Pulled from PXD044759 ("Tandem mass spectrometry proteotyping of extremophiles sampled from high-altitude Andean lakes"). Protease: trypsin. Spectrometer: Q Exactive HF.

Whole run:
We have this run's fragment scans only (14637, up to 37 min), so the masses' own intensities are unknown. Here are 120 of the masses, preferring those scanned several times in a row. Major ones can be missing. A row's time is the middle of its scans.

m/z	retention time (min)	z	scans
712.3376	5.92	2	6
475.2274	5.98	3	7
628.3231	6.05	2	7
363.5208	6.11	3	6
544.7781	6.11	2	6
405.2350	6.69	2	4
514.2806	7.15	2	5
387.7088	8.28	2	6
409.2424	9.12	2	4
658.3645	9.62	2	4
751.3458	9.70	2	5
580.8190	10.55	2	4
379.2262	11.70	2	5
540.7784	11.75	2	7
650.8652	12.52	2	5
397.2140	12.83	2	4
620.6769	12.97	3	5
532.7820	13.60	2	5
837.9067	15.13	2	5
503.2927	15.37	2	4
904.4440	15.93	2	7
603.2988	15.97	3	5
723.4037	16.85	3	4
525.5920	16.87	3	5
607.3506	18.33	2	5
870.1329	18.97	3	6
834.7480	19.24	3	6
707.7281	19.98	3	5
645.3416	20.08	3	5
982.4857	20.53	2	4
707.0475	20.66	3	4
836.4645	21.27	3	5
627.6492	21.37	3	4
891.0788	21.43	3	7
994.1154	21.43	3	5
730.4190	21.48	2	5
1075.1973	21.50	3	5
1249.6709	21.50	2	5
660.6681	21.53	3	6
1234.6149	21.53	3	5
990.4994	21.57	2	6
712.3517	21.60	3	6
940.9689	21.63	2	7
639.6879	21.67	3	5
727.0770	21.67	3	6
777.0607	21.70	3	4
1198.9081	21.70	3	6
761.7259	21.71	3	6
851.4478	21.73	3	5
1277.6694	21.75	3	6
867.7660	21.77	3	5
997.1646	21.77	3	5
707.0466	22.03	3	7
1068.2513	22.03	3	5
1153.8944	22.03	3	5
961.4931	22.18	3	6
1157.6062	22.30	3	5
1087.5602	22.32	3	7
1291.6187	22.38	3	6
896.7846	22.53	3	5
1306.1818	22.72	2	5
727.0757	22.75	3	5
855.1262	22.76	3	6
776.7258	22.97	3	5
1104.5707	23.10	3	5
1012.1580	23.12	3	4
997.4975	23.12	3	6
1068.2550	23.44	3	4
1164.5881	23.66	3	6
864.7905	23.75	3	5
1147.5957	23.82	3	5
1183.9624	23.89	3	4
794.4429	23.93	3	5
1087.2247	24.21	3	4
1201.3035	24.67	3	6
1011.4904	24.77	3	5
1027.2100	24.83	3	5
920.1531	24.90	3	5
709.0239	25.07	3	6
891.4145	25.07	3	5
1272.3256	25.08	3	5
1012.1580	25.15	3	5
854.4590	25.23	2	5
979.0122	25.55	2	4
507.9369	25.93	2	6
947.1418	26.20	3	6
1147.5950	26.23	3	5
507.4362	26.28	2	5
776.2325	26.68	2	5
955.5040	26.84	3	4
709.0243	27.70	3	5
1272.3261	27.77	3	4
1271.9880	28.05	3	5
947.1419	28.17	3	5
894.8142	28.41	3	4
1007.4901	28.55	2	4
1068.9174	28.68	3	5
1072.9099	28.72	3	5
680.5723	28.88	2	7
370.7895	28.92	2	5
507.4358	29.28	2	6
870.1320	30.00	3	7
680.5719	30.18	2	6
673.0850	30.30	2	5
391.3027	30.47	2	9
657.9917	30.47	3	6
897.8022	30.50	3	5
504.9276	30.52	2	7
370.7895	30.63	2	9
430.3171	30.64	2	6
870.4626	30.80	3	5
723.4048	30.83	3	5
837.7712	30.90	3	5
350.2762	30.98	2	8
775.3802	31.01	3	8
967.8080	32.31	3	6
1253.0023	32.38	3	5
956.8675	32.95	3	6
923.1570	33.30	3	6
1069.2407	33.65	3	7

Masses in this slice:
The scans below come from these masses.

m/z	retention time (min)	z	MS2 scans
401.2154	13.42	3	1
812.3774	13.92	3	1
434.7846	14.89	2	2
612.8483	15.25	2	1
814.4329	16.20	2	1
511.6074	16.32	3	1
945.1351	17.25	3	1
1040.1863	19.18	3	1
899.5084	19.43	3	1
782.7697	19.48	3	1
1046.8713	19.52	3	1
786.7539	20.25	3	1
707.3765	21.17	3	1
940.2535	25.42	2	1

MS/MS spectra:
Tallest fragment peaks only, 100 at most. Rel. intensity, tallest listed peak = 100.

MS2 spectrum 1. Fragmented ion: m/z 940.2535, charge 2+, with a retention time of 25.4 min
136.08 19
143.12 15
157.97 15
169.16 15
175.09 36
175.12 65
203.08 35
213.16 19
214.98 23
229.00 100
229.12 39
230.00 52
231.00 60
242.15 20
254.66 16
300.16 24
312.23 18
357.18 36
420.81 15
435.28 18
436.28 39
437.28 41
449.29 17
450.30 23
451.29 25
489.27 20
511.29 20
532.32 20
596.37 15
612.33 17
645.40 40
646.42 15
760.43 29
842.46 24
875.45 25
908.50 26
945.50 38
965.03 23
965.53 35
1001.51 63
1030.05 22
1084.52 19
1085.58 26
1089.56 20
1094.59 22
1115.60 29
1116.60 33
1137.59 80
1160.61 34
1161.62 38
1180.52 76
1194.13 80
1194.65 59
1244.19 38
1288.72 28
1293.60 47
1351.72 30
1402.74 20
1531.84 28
Rank 1: no confident match

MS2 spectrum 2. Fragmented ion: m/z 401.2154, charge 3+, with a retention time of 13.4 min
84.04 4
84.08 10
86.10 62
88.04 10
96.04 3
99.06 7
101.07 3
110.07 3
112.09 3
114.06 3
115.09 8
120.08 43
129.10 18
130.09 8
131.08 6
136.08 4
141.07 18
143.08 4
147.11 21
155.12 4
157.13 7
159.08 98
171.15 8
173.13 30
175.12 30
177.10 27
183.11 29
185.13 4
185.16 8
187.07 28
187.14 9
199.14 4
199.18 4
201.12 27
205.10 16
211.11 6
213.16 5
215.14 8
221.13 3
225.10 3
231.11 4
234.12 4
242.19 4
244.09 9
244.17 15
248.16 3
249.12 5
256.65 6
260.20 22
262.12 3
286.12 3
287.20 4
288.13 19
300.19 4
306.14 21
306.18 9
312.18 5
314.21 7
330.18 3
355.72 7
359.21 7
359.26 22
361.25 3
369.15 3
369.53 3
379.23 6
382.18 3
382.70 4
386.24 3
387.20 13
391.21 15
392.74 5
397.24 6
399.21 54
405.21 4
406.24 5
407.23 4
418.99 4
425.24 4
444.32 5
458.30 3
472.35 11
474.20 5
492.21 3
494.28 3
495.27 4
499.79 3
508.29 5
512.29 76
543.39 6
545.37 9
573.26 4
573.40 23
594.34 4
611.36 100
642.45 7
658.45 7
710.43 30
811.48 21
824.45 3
Rank 1: DAGFTVVISHR
Estimated confidence: very high
Ion assignments: 175.12 -> y1; 312.18 -> y2; 399.21 -> y3; 512.29 -> y4; 256.65 -> y4++; 611.36 -> y5; 306.18 -> y5++; 710.43 -> y6; 355.72 -> y6++; 811.48 -> y7; 406.24 -> y7++; 508.29 -> y9++; 187.07 -> b2; 244.09 -> b3; 492.21 -> b5; 382.18 -> y3-NH3; 494.28 -> y4-H2O; 495.27 -> y4-NH3; 594.34 -> y5-NH3; 397.24 -> y7-H2O++; 474.20 -> b5-H2O; 573.26 -> b6-H2O; 88.04 -> a1; 159.08 -> a2; 171.15 -> int(VV-CO); 173.13 -> int(TV-CO); 177.10 -> int(GF-CO); 183.11 -> int(TV-H2O); 185.16 -> int(VI-CO); 199.14 -> int(VV); 201.12 -> int(TV); 205.10 -> int(GF); 213.16 -> int(VI); 221.13 -> int(FT-CO); 225.10 -> int(SH); 231.11 -> int(FT-H2O); 249.12 -> int(FT); 288.13 -> int(GFT-H2O); 300.19 -> int(TVV); 306.14 -> int(GFT); 405.21 -> int(GFTV); 86.10 -> imm(L/I); 110.07 -> imm(H); 112.09 -> imm(R-NH3); 120.08 -> imm(F)

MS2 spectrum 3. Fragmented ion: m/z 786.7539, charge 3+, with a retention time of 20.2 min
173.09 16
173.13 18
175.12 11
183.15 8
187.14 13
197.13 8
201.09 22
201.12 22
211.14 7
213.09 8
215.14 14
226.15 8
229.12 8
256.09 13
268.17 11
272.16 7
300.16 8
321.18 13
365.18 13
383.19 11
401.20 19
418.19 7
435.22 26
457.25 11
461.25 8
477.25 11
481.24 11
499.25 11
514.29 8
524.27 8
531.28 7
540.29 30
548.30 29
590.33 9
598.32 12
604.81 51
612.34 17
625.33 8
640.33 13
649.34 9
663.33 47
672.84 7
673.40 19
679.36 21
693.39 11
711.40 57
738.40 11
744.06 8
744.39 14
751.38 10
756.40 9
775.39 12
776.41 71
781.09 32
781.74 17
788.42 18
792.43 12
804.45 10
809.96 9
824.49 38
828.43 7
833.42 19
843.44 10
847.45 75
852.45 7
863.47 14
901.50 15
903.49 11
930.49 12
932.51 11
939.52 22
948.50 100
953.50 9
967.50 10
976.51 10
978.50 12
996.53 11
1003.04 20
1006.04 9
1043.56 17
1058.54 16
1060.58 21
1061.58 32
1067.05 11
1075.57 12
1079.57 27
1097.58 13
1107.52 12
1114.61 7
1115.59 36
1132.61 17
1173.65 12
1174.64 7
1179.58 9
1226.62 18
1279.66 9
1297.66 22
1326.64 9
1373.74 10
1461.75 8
Rank 1: LPSGGSIVIDGTEALTAIDINSSK
Estimated confidence: very high
Ion assignments: 321.18 -> y3; 435.22 -> y4; 548.30 -> y5; 663.33 -> y6; 776.41 -> y7; 847.45 -> y8; 948.50 -> y9; 1061.58 -> y10; 1132.61 -> y11; 211.14 -> b2; 499.25 -> b6; 711.40 -> b8; 824.49 -> b9; 939.52 -> b10; 996.53 -> b11; 1097.58 -> b12; 1226.62 -> b13; 1297.66 -> b14; 418.19 -> y4-NH3; 531.28 -> y5-NH3; 1114.61 -> y11-H2O; 1115.59 -> y11-NH3; 481.24 -> b6-H2O; 693.39 -> b8-H2O; 1079.57 -> b12-H2O; 1279.66 -> b14-H2O; 183.15 -> a2; 173.09 -> int(TA); 173.13 -> int(SI-CO); 187.14 -> int(LT-CO); 197.13 -> int(LT-H2O); 201.09 -> int(EA); 201.12 -> int(SI); 215.14 -> int(LT); 229.12 -> int(ID); 300.16 -> int(AID); 401.20 -> int(TAID)

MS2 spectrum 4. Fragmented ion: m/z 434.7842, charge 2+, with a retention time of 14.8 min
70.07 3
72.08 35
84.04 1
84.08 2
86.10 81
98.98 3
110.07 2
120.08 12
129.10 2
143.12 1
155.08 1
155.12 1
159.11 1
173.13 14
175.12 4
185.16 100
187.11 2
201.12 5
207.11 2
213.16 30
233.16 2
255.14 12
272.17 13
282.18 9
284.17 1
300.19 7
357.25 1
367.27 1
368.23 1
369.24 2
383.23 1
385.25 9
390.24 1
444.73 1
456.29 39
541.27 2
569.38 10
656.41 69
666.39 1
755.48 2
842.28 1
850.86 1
Rank 1: LVSIAIPR
Estimated confidence: very high
Ion assignments: 175.12 -> y1; 272.17 -> y2; 385.25 -> y3; 456.29 -> y4; 569.38 -> y5; 656.41 -> y6; 755.48 -> y7; 213.16 -> b2; 300.19 -> b3; 255.14 -> y2-NH3; 368.23 -> y3-NH3; 369.24 -> y7-H2O++; 282.18 -> b3-H2O; 185.16 -> a2; 159.11 -> int(VS-CO); 173.13 -> int(SI-CO); 187.11 -> int(VS); 201.12 -> int(SI); 70.07 -> imm(P); 72.08 -> imm(V); 86.10 -> imm(L/I)

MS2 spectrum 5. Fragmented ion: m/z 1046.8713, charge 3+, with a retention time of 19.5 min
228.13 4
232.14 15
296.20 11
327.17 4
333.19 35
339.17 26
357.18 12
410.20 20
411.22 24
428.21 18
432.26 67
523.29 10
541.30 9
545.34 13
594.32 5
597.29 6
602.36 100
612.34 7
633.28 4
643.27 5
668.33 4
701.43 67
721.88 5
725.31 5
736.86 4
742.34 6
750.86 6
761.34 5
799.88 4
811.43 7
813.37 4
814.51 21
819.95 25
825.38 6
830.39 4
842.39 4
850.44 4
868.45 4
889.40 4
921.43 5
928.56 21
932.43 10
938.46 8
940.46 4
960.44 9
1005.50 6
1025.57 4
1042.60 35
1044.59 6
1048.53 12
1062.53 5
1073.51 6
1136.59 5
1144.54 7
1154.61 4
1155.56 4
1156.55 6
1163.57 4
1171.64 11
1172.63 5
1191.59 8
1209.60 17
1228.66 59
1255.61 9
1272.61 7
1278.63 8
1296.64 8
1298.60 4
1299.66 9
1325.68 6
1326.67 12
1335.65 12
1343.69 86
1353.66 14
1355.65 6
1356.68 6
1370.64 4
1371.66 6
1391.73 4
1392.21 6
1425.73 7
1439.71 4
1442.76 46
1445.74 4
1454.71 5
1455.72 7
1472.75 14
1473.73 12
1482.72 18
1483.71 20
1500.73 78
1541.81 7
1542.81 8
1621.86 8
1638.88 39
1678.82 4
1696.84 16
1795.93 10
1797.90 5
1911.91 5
Rank 1: EVQQLAAQHGFSGFPVVDADNNLVGIVTGR
Estimated confidence: very high
Ion assignments: 232.14 -> y2; 333.19 -> y3; 432.26 -> y4; 545.34 -> y5; 602.36 -> y6; 701.43 -> y7; 814.51 -> y8; 928.56 -> y9; 1042.60 -> y10; 1228.66 -> y12; 1343.69 -> y13; 1442.76 -> y14; 721.88 -> y14++; 1541.81 -> y15; 1638.88 -> y16; 819.95 -> y16++; 1391.73 -> y27++; 357.18 -> b3; 868.45 -> b8; 1005.50 -> b9; 1062.53 -> b10; 1209.60 -> b11; 1296.64 -> b12; 1353.66 -> b13; 1500.73 -> b14; 750.86 -> b14++; 1696.84 -> b16; 1795.93 -> b17; 1025.57 -> y10-NH3; 1325.68 -> y13-H2O; 1326.67 -> y13-NH3; 1425.73 -> y14-NH3; 1621.86 -> y16-NH3; 811.43 -> y16-NH3++; 339.17 -> b3-H2O; 850.44 -> b8-H2O; 1191.59 -> b11-H2O; 1278.63 -> b12-H2O; 1335.65 -> b13-H2O; 668.33 -> b13-H2O++; 1483.71 -> b14-NH3; 1678.82 -> b16-H2O; 1445.74 -> b28-NH3++; 1473.73 -> b29-H2O++; 228.13 -> int(VQ); 296.20 -> int(PVV); 411.22 -> int(PVVD); 597.29 -> int(PVVDAD); 1542.81 -> y15 iso1

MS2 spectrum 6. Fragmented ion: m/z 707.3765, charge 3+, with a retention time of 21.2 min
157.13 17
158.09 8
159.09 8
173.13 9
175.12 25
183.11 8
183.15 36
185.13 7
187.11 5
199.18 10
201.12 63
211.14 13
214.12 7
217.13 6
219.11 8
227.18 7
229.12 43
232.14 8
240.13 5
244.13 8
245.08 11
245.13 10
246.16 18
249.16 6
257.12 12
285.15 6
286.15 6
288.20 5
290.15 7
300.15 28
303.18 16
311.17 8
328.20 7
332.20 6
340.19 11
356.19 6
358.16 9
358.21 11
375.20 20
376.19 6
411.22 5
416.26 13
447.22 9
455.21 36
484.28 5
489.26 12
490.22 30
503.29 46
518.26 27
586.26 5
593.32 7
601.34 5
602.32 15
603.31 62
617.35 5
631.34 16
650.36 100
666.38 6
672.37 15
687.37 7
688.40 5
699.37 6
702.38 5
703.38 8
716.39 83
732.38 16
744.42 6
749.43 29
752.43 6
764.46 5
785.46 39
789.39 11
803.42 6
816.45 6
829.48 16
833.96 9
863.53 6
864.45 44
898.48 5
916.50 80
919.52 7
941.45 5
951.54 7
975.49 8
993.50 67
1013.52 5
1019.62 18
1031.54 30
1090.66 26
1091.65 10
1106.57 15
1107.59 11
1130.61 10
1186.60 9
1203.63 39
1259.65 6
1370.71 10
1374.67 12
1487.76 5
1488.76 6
Rank 1: DLAFAIIDEVDSILIDEAR picked at isotope +2
Estimated confidence: very high
Ion assignments: 175.12 -> y1; 246.16 -> y2; 375.20 -> y3; 603.31 -> y5; 716.39 -> y6; 829.48 -> y7; 1031.54 -> y9; 1130.61 -> y10; 1259.65 -> y11; 1374.67 -> y12; 1487.76 -> y13; 229.12 -> b2; 300.15 -> b3; 447.22 -> b4; 518.26 -> b5; 631.34 -> b6; 744.42 -> b7; 158.09 -> y1-NH3; 699.37 -> y6-NH3; 1013.52 -> y9-H2O; 201.12 -> a2; 290.15 -> int(AFA); 332.20 -> int(LAF); 358.16 -> int(IDE); 1488.76 -> y13 iso1
Likely also present: AIDKPFIMPIEDVFSIAGR [z=3] - 185.13 -> b2; 232.14 -> y2; 303.18 -> y3; 416.26 -> y4; 503.29 -> y5; 650.36 -> y6; 672.37 -> b6; 749.43 -> y7; 785.46 -> b7; 864.45 -> y8; 916.50 -> b8; 993.50 -> y9; 1203.63 -> y11; 1370.71 -> b12

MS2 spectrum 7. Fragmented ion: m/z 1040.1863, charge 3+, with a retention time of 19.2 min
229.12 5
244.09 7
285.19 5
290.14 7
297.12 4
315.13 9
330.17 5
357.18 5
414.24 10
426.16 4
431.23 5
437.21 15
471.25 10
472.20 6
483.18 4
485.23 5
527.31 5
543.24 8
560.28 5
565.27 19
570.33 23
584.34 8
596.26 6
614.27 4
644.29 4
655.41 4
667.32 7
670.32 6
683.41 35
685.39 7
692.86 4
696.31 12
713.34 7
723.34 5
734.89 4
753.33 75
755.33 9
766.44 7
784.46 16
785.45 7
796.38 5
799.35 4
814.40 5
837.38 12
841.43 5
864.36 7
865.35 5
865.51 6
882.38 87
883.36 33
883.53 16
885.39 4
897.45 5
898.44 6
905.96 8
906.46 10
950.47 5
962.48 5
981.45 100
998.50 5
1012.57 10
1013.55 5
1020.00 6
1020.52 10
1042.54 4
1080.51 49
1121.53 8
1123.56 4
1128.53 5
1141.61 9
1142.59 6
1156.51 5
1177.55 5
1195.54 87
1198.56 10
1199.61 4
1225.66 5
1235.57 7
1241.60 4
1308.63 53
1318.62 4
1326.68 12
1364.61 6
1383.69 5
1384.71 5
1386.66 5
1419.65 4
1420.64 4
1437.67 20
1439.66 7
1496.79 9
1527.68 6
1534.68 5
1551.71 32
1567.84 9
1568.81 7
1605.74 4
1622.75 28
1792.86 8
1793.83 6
Rank 1: VGKEGVITVEEGQGLANELDVVEGMQFDR
Estimated confidence: very high
Ion assignments: 290.14 -> y2; 437.21 -> y3; 565.27 -> y4; 696.31 -> y5; 753.33 -> y6; 882.38 -> y7; 981.45 -> y8; 1080.51 -> y9; 1195.54 -> y10; 1308.63 -> y11; 1437.67 -> y12; 1551.71 -> y13; 1622.75 -> y14; 1792.86 -> y16; 285.19 -> b3; 414.24 -> b4; 471.25 -> b5; 570.33 -> b6; 683.41 -> b7; 784.46 -> b8; 883.53 -> b9; 1012.57 -> b10; 1141.61 -> b11; 1326.68 -> b13; 1496.79 -> b15; 1567.84 -> b16; 841.43 -> b17++; 905.96 -> b18++; 1020.00 -> b20++; 864.36 -> y7-H2O; 865.35 -> y7-NH3; 1419.65 -> y12-H2O; 1420.64 -> y12-NH3; 1534.68 -> y13-NH3; 1605.74 -> y14-NH3; 766.44 -> b8-H2O; 865.51 -> b9-H2O; 897.45 -> b18-NH3++; 655.41 -> a7; 229.12 -> int(VE); 244.09 -> int(NE); 297.12 -> int(EGQ-H2O); 315.13 -> int(EGQ); 330.17 -> int(TVE); 357.18 -> int(NEL); 472.20 -> int(NELD); 906.46 -> b18++ iso1

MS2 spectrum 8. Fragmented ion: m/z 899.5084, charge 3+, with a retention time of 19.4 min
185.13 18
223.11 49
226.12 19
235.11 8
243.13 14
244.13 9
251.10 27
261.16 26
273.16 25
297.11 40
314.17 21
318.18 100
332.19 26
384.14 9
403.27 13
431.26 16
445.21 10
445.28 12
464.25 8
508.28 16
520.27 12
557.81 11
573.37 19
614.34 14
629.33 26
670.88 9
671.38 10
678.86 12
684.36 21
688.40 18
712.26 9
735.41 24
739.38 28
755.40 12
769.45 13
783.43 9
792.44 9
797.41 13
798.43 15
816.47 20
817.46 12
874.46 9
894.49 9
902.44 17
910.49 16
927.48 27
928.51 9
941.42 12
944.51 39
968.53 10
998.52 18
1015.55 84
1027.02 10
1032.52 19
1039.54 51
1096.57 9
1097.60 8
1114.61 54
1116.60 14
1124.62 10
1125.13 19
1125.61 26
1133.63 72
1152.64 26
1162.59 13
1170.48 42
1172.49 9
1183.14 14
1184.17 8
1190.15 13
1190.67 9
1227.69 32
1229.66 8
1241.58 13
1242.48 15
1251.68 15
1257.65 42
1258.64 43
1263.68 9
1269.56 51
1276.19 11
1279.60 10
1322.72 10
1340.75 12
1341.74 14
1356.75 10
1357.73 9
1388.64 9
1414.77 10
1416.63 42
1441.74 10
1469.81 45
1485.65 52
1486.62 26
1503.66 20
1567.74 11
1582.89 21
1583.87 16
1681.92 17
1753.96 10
Rank 1: GLFLPVDRTDILELVAQQDKIANK
Estimated confidence: very high
Ion assignments: 261.16 -> y2; 332.19 -> y3; 445.28 -> y4; 573.37 -> y5; 688.40 -> y6; 816.47 -> y7; 944.51 -> y8; 1015.55 -> y9; 508.28 -> y9++; 1356.75 -> y12; 1133.63 -> y20++; 1190.15 -> y21++; 1263.68 -> y22++; 318.18 -> b3; 431.26 -> b4; 1114.61 -> b10; 557.81 -> b10++; 1227.69 -> b11; 614.34 -> b11++; 1340.75 -> b12; 670.88 -> b12++; 1469.81 -> b13; 735.41 -> b13++; 1582.89 -> b14; 1681.92 -> b15; 1183.14 -> b21++; 244.13 -> y2-NH3; 671.38 -> y6-NH3; 927.48 -> y8-NH3; 464.25 -> y8-NH3++; 998.52 -> y9-NH3; 1097.60 -> y10-NH3; 1124.62 -> y20-H2O++; 1125.13 -> y20-NH3++; 1096.57 -> b10-H2O; 1322.72 -> b12-H2O; 783.43 -> b14-NH3++; 403.27 -> a4; 243.13 -> int(LE)
Likely also present: ALEMIDMHGGDVFSYD [z=2] - 185.13 -> b2; 297.11 -> y2; 314.17 -> b3; 384.14 -> y3; 445.21 -> b4; 941.42 -> b8; 1242.48 -> y11; 1269.56 -> b12; 1416.63 -> b13; 1503.66 -> b14

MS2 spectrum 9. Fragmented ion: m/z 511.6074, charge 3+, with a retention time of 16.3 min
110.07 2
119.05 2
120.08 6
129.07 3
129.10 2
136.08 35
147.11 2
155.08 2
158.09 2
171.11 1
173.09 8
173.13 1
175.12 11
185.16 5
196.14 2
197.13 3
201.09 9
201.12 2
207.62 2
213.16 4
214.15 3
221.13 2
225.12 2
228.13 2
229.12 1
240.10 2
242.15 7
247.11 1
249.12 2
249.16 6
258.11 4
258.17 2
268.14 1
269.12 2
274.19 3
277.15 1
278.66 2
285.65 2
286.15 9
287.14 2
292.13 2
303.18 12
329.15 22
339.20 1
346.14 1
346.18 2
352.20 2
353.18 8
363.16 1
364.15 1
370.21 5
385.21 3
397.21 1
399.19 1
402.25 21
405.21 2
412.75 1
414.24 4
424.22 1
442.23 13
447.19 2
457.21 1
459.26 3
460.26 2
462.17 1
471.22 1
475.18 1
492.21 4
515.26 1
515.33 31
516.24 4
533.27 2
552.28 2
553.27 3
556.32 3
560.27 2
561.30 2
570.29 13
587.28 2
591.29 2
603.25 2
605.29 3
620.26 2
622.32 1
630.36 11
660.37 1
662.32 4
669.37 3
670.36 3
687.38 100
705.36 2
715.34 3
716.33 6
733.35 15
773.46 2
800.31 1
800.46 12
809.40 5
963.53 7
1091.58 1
Rank 1: AEQIQYIGDLVQR
Estimated confidence: very high
Ion assignments: 175.12 -> y1; 303.18 -> y2; 402.25 -> y3; 515.33 -> y4; 258.17 -> y4++; 630.36 -> y5; 687.38 -> y6; 800.46 -> y7; 963.53 -> y8; 1091.58 -> y9; 201.09 -> b2; 329.15 -> b3; 442.23 -> b4; 570.29 -> b5; 733.35 -> b6; 158.09 -> y1-NH3; 669.37 -> y6-H2O; 424.22 -> b4-H2O; 552.28 -> b5-H2O; 715.34 -> b6-H2O; 716.33 -> b6-NH3; 173.09 -> a2; 414.24 -> a4; 705.36 -> a6; 171.11 -> int(IG); 185.16 -> int(LV-CO); 201.12 -> int(DL-CO); 213.16 -> int(LV); 214.15 -> int(QI-CO); 228.13 -> int(VQ); 229.12 -> int(DL); 240.10 -> int(EQ-H2O); 242.15 -> int(QI); 249.16 -> int(YI-CO); 258.11 -> int(EQ); 277.15 -> int(YI); 292.13 -> int(QY); 370.21 -> int(QIQ); 405.21 -> int(IQY); 533.27 -> int(QIQY); 136.08 -> imm(Y)

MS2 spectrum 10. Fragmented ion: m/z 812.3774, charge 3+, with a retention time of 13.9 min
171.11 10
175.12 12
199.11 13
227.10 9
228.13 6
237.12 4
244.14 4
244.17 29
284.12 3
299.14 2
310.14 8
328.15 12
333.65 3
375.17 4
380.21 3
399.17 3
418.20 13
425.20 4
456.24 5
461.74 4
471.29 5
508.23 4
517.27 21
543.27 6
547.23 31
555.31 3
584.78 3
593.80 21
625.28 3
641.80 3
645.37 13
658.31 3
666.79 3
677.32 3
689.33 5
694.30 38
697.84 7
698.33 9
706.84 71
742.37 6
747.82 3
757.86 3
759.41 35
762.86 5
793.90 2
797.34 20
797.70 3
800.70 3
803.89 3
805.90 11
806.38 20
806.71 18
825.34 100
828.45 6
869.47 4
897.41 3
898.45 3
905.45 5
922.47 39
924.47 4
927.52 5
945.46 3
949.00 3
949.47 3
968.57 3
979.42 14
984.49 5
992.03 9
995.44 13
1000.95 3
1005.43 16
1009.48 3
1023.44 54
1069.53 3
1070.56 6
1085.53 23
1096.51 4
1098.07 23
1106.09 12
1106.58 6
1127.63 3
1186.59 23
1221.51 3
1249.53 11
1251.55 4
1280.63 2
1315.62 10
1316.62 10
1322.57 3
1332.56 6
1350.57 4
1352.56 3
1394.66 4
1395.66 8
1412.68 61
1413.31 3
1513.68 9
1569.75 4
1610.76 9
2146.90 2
Rank 1: SRGMDFMPTPETYYNKVNER
Estimated confidence: very high
Ion assignments: 175.12 -> y1; 418.20 -> y3; 517.27 -> y4; 645.37 -> y5; 759.41 -> y6; 380.21 -> y6++; 922.47 -> y7; 461.74 -> y7++; 1085.53 -> y8; 543.27 -> y8++; 1186.59 -> y9; 593.80 -> y9++; 1315.62 -> y10; 658.31 -> y10++; 1412.68 -> y11; 706.84 -> y11++; 1610.76 -> y13; 805.90 -> y13++; 1096.51 -> y18++; 244.14 -> b2; 547.23 -> b5; 694.30 -> b6; 825.34 -> b7; 1023.44 -> b9; 1249.53 -> b11; 625.28 -> b11++; 1350.57 -> b12; 742.37 -> y6-NH3; 905.45 -> y7-NH3; 584.78 -> y9-H2O++; 1394.66 -> y11-H2O; 1395.66 -> y11-NH3; 697.84 -> y11-H2O++; 698.33 -> y11-NH3++; 1005.43 -> b9-H2O; 1332.56 -> b12-H2O; 666.79 -> b12-H2O++; 1000.95 -> b17-NH3++; 797.34 -> a7; 995.44 -> a9; 806.71 -> p-NH3+++; 171.11 -> int(PT-CO); 199.11 -> int(PT); 227.10 -> int(PE); 310.14 -> int(TPE-H2O); 328.15 -> int(TPE); 425.20 -> int(PTPE); 1316.62 -> y10 iso1

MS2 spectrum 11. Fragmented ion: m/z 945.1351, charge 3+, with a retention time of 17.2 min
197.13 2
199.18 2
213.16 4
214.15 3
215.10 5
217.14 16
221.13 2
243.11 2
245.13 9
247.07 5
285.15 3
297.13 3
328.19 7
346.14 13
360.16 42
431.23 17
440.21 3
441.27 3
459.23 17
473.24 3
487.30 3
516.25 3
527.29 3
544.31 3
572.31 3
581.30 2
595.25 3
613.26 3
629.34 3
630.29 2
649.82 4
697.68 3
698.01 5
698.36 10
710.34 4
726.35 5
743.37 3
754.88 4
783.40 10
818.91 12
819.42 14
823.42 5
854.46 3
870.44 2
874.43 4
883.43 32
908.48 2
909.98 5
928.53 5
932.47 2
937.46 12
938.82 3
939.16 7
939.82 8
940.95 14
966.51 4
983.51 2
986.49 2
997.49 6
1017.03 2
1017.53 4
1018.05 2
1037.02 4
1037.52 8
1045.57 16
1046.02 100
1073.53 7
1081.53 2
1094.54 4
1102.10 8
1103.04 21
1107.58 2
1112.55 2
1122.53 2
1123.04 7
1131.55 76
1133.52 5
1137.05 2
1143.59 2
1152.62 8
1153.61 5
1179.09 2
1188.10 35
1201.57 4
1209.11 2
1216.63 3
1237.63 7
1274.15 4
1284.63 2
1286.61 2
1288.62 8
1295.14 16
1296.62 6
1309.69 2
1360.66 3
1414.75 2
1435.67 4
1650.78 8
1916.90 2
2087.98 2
Rank 1: IMDVLGNPIDEAGPIGEEERWSIHR
Estimated confidence: very high
Ion assignments: 983.51 -> y7; 1112.55 -> y8; 649.82 -> y10++; 754.88 -> y12++; 783.40 -> y13++; 818.91 -> y14++; 883.43 -> y15++; 940.95 -> y16++; 997.49 -> y17++; 1046.02 -> y18++; 1103.04 -> y19++; 1131.55 -> y20++; 1188.10 -> y21++; 1237.63 -> y22++; 1295.14 -> y23++; 1360.66 -> y24++; 245.13 -> b2; 360.16 -> b3; 459.23 -> b4; 572.31 -> b5; 629.34 -> b6; 743.37 -> b7; 966.51 -> y7-NH3; 1094.54 -> y8-H2O; 874.43 -> y15-H2O++; 1037.02 -> y18-H2O++; 1037.52 -> y18-NH3++; 1122.53 -> y20-H2O++; 1123.04 -> y20-NH3++; 1179.09 -> y21-H2O++; 1286.61 -> y23-NH3++; 726.35 -> b7-NH3; 217.14 -> a2; 431.23 -> a4; 544.31 -> a5; 213.16 -> int(VL); 215.10 -> int(DV); 247.07 -> int(MD); 285.15 -> int(LGN); 328.19 -> int(DVL); 346.14 -> int(MDV); 440.21 -> int(NPID); 819.42 -> y14++ iso1

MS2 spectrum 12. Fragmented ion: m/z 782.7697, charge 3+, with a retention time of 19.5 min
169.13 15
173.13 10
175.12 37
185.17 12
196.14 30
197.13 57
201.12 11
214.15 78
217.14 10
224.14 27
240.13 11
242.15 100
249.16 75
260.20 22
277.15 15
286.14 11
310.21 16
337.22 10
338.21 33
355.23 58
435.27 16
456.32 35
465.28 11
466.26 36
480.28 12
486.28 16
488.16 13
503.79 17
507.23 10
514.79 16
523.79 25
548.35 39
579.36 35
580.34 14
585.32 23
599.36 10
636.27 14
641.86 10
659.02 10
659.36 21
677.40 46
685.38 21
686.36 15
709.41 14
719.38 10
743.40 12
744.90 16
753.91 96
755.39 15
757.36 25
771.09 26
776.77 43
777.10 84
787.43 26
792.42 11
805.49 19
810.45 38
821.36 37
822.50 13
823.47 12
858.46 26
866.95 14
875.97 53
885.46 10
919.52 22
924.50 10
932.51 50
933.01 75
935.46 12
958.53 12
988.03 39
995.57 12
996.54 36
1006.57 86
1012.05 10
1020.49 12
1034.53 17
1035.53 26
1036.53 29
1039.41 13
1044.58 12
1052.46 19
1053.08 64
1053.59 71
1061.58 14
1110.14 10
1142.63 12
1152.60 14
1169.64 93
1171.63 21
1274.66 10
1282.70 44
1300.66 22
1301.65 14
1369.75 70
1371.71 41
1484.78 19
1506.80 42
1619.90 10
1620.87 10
Rank 1: QLLQLMIHSLYSNKEIFLR
Estimated confidence: very high
Ion assignments: 175.12 -> y1; 435.27 -> y3; 548.35 -> y4; 677.40 -> y5; 805.49 -> y6; 919.52 -> y7; 1006.57 -> y8; 503.79 -> y8++; 1169.64 -> y9; 585.32 -> y9++; 1282.70 -> y10; 641.86 -> y10++; 1369.75 -> y11; 685.38 -> y11++; 1506.80 -> y12; 753.91 -> y12++; 1619.90 -> y13; 810.45 -> y13++; 875.97 -> y14++; 932.51 -> y15++; 996.54 -> y16++; 1053.08 -> y17++; 242.15 -> b2; 355.23 -> b3; 1152.60 -> y9-NH3; 744.90 -> y12-H2O++; 988.03 -> y16-NH3++; 1044.58 -> y17-NH3++; 224.14 -> b2-H2O; 337.22 -> b3-H2O; 338.21 -> b3-NH3; 465.28 -> b4-H2O; 466.26 -> b4-NH3; 579.36 -> b5-NH3; 709.41 -> b6-H2O; 823.47 -> b7-NH3; 480.28 -> b8-H2O++; 523.79 -> b9-H2O++; 580.34 -> b10-H2O++; 214.15 -> a2; 776.77 -> p-H2O+++; 777.10 -> p-NH3+++; 173.13 -> int(SL-CO); 201.12 -> int(SL); 249.16 -> int(LY-CO); 277.15 -> int(LY); 486.28 -> int(LQLM); 933.01 -> y15++ iso1

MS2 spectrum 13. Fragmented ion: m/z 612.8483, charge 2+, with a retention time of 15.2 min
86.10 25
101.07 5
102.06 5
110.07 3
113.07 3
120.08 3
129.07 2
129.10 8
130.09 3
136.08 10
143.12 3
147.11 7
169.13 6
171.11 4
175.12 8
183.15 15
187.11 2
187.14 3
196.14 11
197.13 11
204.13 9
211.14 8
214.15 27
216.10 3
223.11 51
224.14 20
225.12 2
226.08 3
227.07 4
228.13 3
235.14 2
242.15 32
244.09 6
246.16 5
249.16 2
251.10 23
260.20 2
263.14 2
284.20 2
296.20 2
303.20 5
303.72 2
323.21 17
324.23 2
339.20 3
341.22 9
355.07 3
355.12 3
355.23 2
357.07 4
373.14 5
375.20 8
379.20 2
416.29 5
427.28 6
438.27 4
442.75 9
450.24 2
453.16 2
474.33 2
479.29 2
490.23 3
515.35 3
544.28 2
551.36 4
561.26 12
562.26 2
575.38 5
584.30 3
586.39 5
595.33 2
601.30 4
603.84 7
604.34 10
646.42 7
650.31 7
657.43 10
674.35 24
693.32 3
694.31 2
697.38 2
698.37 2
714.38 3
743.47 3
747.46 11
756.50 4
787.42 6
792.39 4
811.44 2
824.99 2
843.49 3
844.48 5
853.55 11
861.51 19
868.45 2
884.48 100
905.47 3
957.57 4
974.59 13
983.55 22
Rank 1: QIVPIIADEAR
Estimated confidence: very high
Ion assignments: 175.12 -> y1; 246.16 -> y2; 375.20 -> y3; 490.23 -> y4; 561.26 -> y5; 674.35 -> y6; 787.42 -> y7; 884.48 -> y8; 442.75 -> y8++; 983.55 -> y9; 242.15 -> b2; 341.22 -> b3; 438.27 -> b4; 551.36 -> b5; 224.14 -> b2-H2O; 225.12 -> b2-NH3; 323.21 -> b3-H2O; 101.07 -> a1; 214.15 -> a2; 603.84 -> p-H2O++; 604.34 -> p-NH3++; 169.13 -> int(VP-CO); 183.15 -> int(PI-CO); 197.13 -> int(VP); 211.14 -> int(PI); 324.23 -> int(PII); 86.10 -> imm(L/I); 102.06 -> imm(E)

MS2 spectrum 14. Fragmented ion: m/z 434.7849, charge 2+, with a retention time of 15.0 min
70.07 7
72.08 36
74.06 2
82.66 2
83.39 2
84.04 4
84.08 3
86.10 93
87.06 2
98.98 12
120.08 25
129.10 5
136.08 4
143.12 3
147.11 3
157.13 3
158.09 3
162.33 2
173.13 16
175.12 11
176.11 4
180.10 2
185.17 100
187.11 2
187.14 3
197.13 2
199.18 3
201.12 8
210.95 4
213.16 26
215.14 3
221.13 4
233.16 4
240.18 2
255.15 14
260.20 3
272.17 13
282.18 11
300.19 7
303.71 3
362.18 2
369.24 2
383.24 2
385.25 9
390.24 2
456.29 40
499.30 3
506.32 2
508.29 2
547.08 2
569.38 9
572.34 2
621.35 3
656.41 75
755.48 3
The same precursor as scan 4 and at about the same time. Recurring here: scan 4's b3, y1, y2, y3, y4, y5, y6 and y7.
Rank 1: LVSIAIPR
Estimated confidence: very high
Ion assignments: 175.12 -> y1; 272.17 -> y2; 385.25 -> y3; 456.29 -> y4; 569.38 -> y5; 656.41 -> y6; 755.48 -> y7; 213.16 -> b2; 300.19 -> b3; 158.09 -> y1-NH3; 255.15 -> y2-NH3; 369.24 -> y7-H2O++; 282.18 -> b3-H2O; 185.17 -> a2; 173.13 -> int(SI-CO); 187.11 -> int(VS); 201.12 -> int(SI); 70.07 -> imm(P); 72.08 -> imm(V); 86.10 -> imm(L/I)

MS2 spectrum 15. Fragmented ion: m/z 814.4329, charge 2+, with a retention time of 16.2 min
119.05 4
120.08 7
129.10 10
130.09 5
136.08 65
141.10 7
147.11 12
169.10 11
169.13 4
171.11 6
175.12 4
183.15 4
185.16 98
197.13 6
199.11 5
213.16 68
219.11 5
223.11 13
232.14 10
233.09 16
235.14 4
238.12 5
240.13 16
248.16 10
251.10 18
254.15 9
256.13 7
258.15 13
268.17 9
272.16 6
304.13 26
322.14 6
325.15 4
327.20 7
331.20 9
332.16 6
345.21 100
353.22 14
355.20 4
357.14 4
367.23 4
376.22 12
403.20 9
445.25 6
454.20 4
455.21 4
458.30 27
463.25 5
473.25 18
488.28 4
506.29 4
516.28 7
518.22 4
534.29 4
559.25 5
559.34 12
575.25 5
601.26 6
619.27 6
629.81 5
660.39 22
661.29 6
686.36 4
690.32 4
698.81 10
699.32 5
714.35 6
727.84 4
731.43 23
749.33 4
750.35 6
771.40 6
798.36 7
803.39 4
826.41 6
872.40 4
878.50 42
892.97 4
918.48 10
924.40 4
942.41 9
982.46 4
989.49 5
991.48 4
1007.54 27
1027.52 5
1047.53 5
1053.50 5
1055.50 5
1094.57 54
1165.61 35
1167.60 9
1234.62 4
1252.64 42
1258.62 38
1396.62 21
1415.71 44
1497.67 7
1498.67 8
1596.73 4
Rank 1: no confident match

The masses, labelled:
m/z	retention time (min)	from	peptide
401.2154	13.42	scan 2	DAGFTVVISHR
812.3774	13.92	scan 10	SRGMDFMPTPETYYNKVNER
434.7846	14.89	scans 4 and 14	LVSIAIPR
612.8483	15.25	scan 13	QIVPIIADEAR
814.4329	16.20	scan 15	no label
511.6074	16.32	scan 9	AEQIQYIGDLVQR
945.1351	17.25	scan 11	IMDVLGNPIDEAGPIGEEERWSIHR
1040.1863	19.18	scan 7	VGKEGVITVEEGQGLANELDVVEGMQFDR
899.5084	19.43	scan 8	GLFLPVDRTDILELVAQQDKIANK
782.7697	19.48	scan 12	QLLQLMIHSLYSNKEIFLR
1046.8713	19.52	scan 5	EVQQLAAQHGFSGFPVVDADNNLVGIVTGR
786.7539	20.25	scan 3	LPSGGSIVIDGTEALTAIDINSSK
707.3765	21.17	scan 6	DLAFAIIDEVDSILIDEAR picked at isotope +2
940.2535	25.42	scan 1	no label